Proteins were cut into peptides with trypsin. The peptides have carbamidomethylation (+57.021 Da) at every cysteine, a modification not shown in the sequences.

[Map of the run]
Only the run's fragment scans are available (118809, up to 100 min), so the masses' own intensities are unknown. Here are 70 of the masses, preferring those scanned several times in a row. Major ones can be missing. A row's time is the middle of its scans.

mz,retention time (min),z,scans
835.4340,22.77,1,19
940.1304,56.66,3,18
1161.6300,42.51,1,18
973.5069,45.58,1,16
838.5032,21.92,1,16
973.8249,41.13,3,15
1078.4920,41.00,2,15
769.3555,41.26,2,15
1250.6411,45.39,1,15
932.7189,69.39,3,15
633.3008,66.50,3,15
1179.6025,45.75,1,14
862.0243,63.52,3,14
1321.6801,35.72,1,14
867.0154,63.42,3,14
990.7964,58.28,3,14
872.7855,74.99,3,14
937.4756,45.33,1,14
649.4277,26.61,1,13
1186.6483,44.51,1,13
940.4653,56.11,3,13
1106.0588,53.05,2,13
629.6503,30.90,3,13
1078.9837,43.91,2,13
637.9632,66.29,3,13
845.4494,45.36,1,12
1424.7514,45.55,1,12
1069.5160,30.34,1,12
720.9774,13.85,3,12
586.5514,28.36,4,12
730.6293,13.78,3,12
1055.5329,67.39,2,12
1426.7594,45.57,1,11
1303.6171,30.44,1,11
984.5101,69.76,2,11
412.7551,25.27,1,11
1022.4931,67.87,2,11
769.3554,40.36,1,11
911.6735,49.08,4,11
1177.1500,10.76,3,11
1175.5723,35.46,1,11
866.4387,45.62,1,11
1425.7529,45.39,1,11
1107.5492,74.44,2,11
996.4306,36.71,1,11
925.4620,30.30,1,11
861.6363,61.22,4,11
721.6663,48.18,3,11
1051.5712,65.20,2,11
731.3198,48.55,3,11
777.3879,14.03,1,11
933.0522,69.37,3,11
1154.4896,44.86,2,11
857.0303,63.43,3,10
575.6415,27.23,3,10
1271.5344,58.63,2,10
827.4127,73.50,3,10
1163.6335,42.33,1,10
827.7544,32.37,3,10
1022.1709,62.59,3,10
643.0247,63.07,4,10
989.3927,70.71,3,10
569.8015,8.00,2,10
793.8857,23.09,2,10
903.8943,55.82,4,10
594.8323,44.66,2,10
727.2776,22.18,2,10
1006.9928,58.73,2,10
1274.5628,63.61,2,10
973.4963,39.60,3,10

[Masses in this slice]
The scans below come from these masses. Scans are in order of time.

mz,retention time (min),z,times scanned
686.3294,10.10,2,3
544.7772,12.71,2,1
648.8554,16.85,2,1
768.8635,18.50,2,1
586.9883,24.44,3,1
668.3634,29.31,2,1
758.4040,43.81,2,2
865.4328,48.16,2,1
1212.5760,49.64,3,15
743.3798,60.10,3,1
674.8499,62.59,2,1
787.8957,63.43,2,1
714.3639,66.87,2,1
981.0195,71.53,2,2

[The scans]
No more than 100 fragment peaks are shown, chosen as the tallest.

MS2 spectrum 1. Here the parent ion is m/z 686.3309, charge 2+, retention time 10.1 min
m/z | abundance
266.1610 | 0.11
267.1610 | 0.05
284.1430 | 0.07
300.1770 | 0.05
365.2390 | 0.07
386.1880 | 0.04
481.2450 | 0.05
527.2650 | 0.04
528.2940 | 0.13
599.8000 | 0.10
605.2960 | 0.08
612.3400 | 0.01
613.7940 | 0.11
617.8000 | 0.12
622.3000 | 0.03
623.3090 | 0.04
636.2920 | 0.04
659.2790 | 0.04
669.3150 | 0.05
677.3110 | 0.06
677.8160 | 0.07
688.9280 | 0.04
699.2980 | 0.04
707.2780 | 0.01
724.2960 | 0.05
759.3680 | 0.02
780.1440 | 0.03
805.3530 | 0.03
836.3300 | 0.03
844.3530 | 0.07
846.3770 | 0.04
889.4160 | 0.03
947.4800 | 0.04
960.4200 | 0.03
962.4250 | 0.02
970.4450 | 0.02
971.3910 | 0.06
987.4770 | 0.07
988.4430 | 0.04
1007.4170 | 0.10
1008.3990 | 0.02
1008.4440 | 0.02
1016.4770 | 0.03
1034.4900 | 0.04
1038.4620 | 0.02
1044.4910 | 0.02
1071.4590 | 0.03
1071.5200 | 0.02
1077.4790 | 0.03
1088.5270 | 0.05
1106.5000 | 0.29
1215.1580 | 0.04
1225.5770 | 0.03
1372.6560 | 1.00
Ion assignments:
m/z 844.3530: y7
m/z 1007.4170: y8 +Y
m/z 1106.5000: y9 +V
m/z 617.8000: y10++ +K
m/z 266.1610: b2 +HK
m/z 528.2940: b4 +VY
m/z 759.3680: b6 +AC
m/z 987.4770: b8 +EV
m/z 1088.5270: b9 +T
m/z 1225.5770: b10 +H
m/z 970.4450: b8-NH3
m/z 677.3110: prec-H2O++
m/z 677.8160: prec-NH3++
ID: HKVYACEVTHQ (almost certain, 99%)

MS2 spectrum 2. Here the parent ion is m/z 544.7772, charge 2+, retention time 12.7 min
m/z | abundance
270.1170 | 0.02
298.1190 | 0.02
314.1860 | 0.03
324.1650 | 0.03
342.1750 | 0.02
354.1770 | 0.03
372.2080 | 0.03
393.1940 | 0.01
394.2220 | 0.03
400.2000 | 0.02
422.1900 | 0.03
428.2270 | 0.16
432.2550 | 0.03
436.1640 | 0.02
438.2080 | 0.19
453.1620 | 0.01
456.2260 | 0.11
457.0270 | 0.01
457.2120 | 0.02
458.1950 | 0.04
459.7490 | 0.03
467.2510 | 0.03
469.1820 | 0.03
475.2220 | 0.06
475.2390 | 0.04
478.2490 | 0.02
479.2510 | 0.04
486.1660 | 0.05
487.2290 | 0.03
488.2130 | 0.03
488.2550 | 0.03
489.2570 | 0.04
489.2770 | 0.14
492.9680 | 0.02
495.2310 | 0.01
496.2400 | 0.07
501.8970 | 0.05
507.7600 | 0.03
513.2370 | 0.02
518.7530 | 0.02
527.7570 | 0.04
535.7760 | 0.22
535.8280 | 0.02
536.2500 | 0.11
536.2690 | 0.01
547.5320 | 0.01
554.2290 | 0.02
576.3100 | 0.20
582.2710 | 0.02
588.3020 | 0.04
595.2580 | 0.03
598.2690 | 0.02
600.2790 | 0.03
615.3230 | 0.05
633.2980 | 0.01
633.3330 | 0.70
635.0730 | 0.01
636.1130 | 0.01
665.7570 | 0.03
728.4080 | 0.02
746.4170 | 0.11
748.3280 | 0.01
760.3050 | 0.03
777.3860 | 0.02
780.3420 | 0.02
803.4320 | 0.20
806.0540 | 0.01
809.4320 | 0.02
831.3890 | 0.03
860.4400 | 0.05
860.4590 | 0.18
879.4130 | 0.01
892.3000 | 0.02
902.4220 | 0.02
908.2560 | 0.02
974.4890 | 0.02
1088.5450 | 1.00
Ion assignments:
m/z 489.2770: y5
m/z 803.4320: y9
m/z 860.4590: y10 +G
m/z 974.4890: y12 +GG
m/z 600.2790: b9
m/z 507.7600: y13-NH3++
m/z 582.2710: b9-H2O
m/z 535.7760: prec-H2O++
m/z 536.2690: prec-NH3++
m/z 1088.5450: prec
ID: GGGGGLSGGSGGIR (more likely than not, 70%); GGGGGLGSGSGGIR (less likely, 20%)
Two adjacent residues could be the other way round.

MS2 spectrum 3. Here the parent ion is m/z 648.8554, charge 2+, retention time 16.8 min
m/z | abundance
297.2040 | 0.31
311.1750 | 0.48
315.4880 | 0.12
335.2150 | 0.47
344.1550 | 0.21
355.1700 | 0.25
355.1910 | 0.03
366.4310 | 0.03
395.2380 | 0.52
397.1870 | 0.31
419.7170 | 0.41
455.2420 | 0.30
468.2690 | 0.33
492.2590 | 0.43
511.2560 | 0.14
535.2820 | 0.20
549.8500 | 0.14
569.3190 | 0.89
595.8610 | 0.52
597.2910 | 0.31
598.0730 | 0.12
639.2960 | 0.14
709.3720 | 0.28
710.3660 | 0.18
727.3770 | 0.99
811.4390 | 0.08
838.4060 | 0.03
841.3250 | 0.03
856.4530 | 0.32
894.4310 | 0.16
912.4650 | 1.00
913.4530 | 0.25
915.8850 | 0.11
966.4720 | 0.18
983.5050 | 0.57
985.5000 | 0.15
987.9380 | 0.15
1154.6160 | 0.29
Ion assignments:
m/z 468.2690: y4
m/z 569.3190: y5 +T
m/z 727.3770: y7 +AS
m/z 912.4650: y9 +GQ
m/z 983.5050: y10 +A
m/z 492.2590: y10++
m/z 709.3720: y7-H2O
m/z 710.3660: y7-NH3
m/z 355.1910: y7-H2O++
m/z 838.4060: y8-NH3
m/z 419.7170: y8-NH3++
m/z 966.4720: y10-NH3
m/z 811.4390: b9-H2O
m/z 344.1550: int GQAS
ID: LSLAGQASTGHVR (highly likely, 90%)

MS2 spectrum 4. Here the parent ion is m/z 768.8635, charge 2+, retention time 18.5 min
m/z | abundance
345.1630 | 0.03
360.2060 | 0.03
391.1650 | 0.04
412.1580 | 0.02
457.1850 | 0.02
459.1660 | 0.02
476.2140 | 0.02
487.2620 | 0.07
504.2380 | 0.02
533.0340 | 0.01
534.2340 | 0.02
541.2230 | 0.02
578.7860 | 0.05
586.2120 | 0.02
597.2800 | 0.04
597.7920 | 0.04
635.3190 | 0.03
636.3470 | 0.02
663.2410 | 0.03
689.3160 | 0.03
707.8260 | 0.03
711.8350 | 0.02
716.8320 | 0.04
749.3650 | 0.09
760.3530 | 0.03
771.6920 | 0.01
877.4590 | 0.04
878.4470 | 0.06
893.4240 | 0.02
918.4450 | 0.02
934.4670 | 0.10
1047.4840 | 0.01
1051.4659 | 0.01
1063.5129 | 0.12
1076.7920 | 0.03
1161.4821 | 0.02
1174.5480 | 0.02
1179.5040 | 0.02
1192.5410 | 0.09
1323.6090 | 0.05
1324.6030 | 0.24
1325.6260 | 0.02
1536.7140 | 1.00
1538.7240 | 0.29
Ion assignments:
m/z 487.2620: y4
m/z 749.3650: y6 +DF
m/z 877.4590: y7 +K
m/z 934.4670: y8 +G
m/z 1063.5129: y9 +E
m/z 1192.5410: y10 +E
m/z 1323.6090: y11 +M
m/z 711.8350: y12++ +V
m/z 345.1630: b3 +NVM
m/z 1174.5480: y10-H2O
m/z 586.2120: b5-NH3
m/z 1161.4821: b10-NH3
m/z 760.3530: prec-NH3++
m/z 1536.7140: prec
ID: NVMEEGKDFQPSR (almost certain, 99%)

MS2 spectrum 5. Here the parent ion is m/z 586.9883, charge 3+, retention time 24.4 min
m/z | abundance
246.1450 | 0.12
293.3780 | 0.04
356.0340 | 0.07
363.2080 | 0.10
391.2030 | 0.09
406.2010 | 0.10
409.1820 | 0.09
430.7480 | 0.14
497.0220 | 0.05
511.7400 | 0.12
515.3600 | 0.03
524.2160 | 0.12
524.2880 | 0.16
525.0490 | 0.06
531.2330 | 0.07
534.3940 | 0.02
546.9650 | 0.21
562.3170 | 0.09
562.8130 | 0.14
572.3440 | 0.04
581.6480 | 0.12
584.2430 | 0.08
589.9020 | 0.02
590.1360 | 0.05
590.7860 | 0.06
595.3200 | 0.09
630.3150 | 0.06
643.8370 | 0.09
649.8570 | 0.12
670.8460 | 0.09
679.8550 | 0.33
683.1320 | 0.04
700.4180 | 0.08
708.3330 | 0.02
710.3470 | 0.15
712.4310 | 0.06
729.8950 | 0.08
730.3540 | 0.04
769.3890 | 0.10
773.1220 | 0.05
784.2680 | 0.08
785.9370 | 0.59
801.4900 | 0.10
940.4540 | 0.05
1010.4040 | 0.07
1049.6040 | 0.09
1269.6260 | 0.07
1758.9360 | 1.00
Ion assignments:
m/z 572.3440: y6
m/z 801.4900: y8 +TK
m/z 1049.6040: y10 +TF
m/z 679.8550: y13++ +GHD
m/z 785.9370: y15++ +LV
m/z 524.2880: y15+++
m/z 595.3200: b6
m/z 710.3470: b7 +D
m/z 406.2010: b8++ +T
m/z 643.8370: b12++
m/z 670.8460: y13-H2O++
m/z 940.4540: b9-H2O
m/z 1269.6260: b12-NH3
m/z 1758.9360: prec
m/z 409.1820: int VGHD
ID: STLVGHDTFTKVKPSAA (almost certain, 99%)

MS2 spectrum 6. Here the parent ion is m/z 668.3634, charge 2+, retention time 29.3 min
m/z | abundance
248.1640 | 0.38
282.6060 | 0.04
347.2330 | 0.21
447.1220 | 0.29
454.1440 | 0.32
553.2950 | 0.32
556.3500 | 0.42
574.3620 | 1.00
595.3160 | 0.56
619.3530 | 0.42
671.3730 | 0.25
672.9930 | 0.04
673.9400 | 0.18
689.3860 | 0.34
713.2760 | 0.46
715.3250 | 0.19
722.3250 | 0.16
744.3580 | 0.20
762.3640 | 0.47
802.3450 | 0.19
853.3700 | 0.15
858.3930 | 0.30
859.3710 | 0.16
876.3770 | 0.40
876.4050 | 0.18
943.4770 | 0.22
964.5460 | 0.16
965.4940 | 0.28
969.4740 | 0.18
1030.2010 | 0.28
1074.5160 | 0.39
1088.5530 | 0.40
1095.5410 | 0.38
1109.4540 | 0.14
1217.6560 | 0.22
Ion assignments:
m/z 248.1640: y2 +TK
m/z 347.2330: y3 +V
m/z 574.3620: y5 +NL
m/z 689.3860: y6 +N(deam)
m/z 965.4940: y8 +EF
m/z 762.3640: b6
m/z 876.4050: b7 +N
m/z 1088.5530: b9 +LV
m/z 595.3160: b10++ +T
m/z 556.3500: y5-H2O
m/z 671.3730: y6-H2O
m/z 744.3580: b6-H2O
m/z 858.3930: b7-H2O
m/z 859.3710: b7-NH3
ID: KLEEFN(deam)NLVTK (almost certain, 99%)

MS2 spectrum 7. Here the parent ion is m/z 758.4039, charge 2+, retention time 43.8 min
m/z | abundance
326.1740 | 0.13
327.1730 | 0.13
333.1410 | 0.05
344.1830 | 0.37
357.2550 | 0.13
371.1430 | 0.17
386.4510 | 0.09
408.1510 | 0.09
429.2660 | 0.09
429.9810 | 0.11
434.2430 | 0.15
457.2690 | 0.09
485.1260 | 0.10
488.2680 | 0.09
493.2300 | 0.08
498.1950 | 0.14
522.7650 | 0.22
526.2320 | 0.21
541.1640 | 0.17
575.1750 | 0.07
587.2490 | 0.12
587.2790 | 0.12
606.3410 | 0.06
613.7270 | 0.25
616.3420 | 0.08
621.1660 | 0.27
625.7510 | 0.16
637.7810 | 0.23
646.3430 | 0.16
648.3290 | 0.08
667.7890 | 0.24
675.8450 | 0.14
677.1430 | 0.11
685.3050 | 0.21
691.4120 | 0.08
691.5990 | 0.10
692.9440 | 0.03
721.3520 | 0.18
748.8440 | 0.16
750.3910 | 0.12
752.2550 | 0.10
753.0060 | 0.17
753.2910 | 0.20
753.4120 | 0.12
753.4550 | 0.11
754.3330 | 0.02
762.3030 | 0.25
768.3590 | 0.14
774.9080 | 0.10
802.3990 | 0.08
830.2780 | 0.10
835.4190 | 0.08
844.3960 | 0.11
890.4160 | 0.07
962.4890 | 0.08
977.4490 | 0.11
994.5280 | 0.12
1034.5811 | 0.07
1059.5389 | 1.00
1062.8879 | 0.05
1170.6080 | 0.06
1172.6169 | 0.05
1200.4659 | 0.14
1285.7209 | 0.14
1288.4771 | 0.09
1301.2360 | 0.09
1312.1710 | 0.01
Ion assignments:
m/z 434.2430: y4
m/z 962.4890: y9
m/z 1059.5389: y10 +P
m/z 1172.6169: y11 +L
m/z 1285.7209: y12 +L
m/z 344.1830: b3 +ETL
m/z 457.2690: b4 +L
m/z 753.4120: b7 +PAQ
m/z 326.1740: b3-H2O
ID: ETLLPAQDITSATR (highly likely, 90%)

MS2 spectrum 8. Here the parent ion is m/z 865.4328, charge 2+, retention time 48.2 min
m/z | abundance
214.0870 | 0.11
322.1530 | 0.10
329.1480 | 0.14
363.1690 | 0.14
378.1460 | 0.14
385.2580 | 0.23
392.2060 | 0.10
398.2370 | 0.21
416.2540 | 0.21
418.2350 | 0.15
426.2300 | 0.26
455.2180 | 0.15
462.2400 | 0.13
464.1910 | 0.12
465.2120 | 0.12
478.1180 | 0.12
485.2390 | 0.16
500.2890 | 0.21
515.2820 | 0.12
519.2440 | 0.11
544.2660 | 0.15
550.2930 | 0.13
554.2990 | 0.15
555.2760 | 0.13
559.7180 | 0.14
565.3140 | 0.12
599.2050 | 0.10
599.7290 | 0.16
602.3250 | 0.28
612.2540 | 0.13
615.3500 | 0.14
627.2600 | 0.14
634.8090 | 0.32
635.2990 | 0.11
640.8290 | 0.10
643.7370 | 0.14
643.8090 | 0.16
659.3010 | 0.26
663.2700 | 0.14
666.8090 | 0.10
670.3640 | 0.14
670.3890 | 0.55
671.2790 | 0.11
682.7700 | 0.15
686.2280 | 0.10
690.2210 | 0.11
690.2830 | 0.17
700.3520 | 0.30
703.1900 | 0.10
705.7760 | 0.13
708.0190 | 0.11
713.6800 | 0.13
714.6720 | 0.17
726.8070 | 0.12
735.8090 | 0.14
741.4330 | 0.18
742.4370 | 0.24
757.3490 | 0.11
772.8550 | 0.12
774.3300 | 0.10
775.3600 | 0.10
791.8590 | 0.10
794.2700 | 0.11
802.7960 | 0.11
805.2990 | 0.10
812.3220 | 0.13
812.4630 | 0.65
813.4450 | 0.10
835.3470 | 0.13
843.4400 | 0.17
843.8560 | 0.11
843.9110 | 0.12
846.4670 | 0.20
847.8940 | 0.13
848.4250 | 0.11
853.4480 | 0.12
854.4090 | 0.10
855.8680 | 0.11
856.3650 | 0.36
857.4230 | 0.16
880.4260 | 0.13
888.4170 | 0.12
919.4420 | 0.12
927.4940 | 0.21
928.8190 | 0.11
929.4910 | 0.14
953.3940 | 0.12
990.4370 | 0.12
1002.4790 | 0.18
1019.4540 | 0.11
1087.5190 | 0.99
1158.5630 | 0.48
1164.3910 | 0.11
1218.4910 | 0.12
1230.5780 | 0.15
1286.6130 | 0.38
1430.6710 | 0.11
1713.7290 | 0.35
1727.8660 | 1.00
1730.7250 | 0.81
Ion assignments:
m/z 385.2580: y3 +IPR
m/z 500.2890: y4 +D
m/z 670.3890: y6 +GI
m/z 741.4330: y7 +A
m/z 812.4630: y8 +A
m/z 927.4940: y9 +D
m/z 1087.5190: y10 +C
m/z 544.2660: y10++
m/z 1158.5630: y11 +A
m/z 1286.6130: y12 +Q
m/z 643.8090: y12++
m/z 700.3520: y13++ +L
m/z 1230.5780: b13
m/z 634.8090: y12-H2O++
m/z 635.2990: y12-NH3++
m/z 426.2300: b5-H2O
m/z 554.2990: b6-H2O
m/z 555.2760: b6-NH3
ID: GSSVLQACDAAGIDIPR (almost certain, 99%)

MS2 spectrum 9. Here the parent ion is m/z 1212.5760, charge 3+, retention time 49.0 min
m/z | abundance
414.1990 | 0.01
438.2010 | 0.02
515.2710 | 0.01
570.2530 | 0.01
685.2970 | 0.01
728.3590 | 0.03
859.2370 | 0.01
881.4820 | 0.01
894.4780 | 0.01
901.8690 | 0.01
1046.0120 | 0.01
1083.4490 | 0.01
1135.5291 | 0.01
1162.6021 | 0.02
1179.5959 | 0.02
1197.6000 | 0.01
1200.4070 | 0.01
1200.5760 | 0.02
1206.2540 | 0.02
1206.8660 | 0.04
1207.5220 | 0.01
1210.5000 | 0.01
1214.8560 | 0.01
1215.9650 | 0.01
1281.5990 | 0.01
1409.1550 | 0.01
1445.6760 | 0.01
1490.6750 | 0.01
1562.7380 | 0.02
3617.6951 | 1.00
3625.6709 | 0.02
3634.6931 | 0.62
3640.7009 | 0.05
Ion assignments: nothing assigned
ID: none found

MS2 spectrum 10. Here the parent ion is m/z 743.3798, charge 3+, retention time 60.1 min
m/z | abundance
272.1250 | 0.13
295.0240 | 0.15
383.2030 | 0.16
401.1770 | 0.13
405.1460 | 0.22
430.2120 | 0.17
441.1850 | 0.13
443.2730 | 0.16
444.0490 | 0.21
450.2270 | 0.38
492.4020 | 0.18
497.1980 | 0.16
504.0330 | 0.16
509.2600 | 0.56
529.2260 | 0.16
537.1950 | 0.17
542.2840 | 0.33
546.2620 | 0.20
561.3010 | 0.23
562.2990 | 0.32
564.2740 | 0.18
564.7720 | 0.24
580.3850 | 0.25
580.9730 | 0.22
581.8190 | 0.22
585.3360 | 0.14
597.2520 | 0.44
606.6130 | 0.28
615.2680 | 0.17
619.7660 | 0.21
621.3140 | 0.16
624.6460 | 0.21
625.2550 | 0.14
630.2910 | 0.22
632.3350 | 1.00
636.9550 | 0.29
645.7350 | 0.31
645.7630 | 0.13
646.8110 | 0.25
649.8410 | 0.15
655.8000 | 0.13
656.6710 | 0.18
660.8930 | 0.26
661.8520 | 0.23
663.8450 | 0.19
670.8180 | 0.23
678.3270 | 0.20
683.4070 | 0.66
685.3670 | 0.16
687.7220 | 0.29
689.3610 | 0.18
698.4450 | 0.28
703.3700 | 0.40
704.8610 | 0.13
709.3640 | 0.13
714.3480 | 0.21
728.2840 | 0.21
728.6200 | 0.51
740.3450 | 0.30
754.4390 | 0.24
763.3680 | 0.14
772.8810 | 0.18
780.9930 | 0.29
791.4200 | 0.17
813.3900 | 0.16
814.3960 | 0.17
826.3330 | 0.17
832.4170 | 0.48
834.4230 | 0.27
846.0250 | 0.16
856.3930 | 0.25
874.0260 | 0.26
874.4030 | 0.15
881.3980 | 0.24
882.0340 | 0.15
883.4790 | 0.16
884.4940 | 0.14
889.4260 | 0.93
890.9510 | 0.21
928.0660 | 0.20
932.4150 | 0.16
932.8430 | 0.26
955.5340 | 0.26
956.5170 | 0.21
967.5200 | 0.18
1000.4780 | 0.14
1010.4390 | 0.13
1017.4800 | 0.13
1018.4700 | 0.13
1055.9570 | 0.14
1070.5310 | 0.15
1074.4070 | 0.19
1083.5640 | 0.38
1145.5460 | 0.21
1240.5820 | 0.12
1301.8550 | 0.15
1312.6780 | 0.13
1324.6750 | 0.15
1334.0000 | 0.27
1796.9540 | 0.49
Ion assignments:
m/z 561.3010: y5
m/z 632.3350: y6 +A
m/z 703.3700: y7 +A
m/z 832.4170: y8 +E
m/z 889.4260: y9 +G
m/z 1017.4800: y10 +Q
m/z 509.2600: y10++
m/z 1145.5460: y11 +Q
m/z 683.4070: b7
m/z 754.4390: b8 +A
m/z 883.4790: b9 +E
m/z 1083.5640: b11 +AE
m/z 542.2840: b11++
m/z 763.3680: b15++
m/z 834.4230: b17++ +AA
m/z 890.9510: b18++ +L
m/z 430.2120: y4-H2O
m/z 685.3670: y7-H2O
m/z 814.3960: y8-H2O
m/z 1000.4780: y10-NH3
m/z 564.2740: y11-H2O++
m/z 564.7720: y11-NH3++
m/z 1070.5310: y21-NH3++
m/z 272.1250: int EAA
ID: AKLEAAVAEAEQQGEAALSDAR (almost certain, 99%)

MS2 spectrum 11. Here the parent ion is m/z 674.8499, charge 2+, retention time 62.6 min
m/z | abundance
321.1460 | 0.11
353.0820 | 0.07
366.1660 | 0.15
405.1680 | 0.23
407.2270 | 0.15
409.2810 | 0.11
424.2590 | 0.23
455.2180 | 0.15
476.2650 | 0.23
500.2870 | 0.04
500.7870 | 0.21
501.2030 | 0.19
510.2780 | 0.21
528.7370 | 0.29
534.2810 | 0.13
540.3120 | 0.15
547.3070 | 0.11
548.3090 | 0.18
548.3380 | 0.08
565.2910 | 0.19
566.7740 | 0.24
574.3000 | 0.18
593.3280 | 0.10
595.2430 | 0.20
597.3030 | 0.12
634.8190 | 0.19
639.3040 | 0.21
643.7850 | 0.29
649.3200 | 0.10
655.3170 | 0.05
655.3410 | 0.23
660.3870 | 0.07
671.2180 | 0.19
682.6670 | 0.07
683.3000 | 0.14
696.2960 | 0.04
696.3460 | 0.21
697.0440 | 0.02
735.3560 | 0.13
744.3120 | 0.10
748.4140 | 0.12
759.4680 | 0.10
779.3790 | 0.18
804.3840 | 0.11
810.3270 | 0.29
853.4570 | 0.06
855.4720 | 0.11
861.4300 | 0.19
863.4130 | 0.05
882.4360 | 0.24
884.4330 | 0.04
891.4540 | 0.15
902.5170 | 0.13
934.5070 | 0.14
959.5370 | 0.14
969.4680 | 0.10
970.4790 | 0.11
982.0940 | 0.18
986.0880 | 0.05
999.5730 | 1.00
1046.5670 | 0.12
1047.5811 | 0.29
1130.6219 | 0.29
Ion assignments:
m/z 476.2650: y4
m/z 547.3070: y5 +A
m/z 660.3870: y6 +L
m/z 902.5170: y8 +EL
m/z 999.5730: y9 +P
m/z 500.2870: y9++
m/z 1130.6219: y10 +M
ID: AM(ox)MPELLASIEK (more likely than not, 80%); AMM(ox)PELLASIEK (less likely, 20%)
Positional isomers that this scan does not fully resolve.

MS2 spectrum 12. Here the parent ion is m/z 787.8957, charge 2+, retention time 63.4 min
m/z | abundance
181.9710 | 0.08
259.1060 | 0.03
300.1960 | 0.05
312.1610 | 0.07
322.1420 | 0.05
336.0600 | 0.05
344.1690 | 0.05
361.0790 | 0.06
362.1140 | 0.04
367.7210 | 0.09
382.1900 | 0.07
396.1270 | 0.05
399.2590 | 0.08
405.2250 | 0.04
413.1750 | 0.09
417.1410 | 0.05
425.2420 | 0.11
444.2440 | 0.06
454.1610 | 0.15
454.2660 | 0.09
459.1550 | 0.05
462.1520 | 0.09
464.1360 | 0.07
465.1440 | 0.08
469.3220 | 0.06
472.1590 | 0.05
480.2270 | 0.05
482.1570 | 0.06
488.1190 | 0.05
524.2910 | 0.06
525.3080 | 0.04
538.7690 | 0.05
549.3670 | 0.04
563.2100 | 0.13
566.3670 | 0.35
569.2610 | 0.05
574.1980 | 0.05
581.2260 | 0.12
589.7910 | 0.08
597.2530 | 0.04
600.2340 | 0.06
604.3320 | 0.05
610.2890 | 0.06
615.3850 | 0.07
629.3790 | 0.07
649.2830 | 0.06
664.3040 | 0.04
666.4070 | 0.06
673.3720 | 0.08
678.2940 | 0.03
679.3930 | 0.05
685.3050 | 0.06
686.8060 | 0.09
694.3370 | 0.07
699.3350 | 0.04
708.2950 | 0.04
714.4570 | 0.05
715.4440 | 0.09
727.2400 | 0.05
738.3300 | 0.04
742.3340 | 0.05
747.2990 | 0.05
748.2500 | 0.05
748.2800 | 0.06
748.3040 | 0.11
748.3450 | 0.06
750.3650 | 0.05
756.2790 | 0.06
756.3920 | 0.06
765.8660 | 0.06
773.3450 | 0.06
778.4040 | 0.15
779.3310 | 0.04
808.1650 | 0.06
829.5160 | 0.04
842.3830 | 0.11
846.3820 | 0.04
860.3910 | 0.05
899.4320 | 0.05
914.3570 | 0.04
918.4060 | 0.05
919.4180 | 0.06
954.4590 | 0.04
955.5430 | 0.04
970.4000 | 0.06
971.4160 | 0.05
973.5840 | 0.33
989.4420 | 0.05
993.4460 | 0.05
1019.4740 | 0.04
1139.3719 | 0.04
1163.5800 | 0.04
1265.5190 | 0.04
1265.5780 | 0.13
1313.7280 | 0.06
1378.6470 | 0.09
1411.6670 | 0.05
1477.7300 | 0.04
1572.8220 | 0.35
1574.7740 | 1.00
Ion assignments:
m/z 1265.5780: y11
m/z 1378.6470: y12 +L
m/z 1477.7300: y13 +V
m/z 425.2420: b4
m/z 1574.7740: prec
ID: PVLDSDGSFFLYSK (about even, 60%); something else (about even, 40%)

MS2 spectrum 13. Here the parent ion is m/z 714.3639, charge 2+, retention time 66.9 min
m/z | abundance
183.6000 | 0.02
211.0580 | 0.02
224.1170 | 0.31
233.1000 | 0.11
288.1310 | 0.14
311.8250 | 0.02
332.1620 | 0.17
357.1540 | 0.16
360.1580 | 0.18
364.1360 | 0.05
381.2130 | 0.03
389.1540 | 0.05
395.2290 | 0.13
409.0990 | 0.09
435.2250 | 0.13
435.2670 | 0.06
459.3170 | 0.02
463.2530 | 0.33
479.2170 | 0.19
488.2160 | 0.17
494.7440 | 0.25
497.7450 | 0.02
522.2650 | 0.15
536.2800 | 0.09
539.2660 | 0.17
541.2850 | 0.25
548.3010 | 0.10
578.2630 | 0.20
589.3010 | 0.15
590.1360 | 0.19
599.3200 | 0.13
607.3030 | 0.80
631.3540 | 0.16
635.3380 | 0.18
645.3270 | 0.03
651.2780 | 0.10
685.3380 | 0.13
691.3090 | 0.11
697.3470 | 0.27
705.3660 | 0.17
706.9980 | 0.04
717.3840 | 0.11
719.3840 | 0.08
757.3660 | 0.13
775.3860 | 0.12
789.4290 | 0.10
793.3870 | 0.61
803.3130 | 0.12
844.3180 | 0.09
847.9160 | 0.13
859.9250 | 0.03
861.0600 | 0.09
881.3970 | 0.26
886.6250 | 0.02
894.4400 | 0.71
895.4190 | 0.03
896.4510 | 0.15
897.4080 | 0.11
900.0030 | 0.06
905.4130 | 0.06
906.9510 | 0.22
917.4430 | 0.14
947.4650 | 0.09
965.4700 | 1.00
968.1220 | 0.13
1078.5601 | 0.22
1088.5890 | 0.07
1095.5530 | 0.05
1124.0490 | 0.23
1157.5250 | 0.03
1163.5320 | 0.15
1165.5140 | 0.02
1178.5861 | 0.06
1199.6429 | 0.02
Ion assignments:
m/z 395.2290: y3 +FTK
m/z 607.3030: y5 +PD
m/z 793.3870: y6 +W
m/z 894.4400: y7 +T
m/z 965.4700: y8 +A
m/z 1078.5601: y9 +L
m/z 463.2530: b4
m/z 635.3380: b6 +AT
m/z 589.3010: y5-H2O
m/z 775.3860: y6-H2O
m/z 947.4650: y8-H2O
m/z 332.1620: b3-H2O
m/z 705.3660: prec-H2O++
m/z 288.1310: int TW
ID: YSVLATWPDFTK (almost certain, 99%)

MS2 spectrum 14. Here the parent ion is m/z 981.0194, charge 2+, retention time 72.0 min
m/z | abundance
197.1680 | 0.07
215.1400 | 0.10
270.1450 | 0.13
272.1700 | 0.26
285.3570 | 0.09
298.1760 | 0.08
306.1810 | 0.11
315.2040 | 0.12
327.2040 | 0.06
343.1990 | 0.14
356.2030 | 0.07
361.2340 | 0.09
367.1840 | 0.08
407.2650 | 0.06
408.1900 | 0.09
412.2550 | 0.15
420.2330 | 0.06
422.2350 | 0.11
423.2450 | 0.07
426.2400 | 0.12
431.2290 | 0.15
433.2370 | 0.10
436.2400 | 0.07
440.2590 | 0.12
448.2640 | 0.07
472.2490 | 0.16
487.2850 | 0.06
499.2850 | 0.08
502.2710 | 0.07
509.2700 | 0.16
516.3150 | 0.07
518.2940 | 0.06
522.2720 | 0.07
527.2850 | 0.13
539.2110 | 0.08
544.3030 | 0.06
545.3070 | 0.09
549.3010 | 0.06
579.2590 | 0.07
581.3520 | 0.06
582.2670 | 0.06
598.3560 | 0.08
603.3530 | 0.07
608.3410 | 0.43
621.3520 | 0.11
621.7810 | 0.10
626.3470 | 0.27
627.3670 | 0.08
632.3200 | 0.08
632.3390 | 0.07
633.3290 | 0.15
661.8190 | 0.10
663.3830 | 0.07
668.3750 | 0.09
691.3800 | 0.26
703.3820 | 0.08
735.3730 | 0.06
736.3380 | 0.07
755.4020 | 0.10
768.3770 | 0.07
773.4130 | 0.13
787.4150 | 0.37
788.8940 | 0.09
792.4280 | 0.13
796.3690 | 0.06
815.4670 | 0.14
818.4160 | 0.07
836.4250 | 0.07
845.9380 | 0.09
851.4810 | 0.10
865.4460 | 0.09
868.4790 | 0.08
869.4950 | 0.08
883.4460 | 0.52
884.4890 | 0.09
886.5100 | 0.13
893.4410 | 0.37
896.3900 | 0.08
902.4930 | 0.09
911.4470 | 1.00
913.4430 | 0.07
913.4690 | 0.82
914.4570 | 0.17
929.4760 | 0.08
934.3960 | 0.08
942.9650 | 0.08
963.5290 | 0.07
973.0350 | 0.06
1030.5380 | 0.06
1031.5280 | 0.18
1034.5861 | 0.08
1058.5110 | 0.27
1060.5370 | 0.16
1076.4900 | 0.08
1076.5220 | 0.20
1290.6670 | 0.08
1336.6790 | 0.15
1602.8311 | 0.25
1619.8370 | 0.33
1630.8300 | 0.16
Ion assignments: nothing assigned
ID: unassigned

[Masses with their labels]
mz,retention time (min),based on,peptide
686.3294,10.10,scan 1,HKVYACEVTHQ
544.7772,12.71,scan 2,GGGGGLSGGSGGIR (uncertain)
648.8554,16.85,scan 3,LSLAGQASTGHVR
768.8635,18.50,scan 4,NVMEEGKDFQPSR
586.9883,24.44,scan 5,STLVGHDTFTKVKPSAA
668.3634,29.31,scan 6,KLEEFN(deam)NLVTK
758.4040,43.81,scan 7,ETLLPAQDITSATR
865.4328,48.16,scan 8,GSSVLQACDAAGIDIPR
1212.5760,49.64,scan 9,no label
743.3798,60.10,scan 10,AKLEAAVAEAEQQGEAALSDAR
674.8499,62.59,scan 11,AM(ox)MPELLASIEK (site uncertain)
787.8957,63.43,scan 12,PVLDSDGSFFLYSK (uncertain)
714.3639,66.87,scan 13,YSVLATWPDFTK
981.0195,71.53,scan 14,no label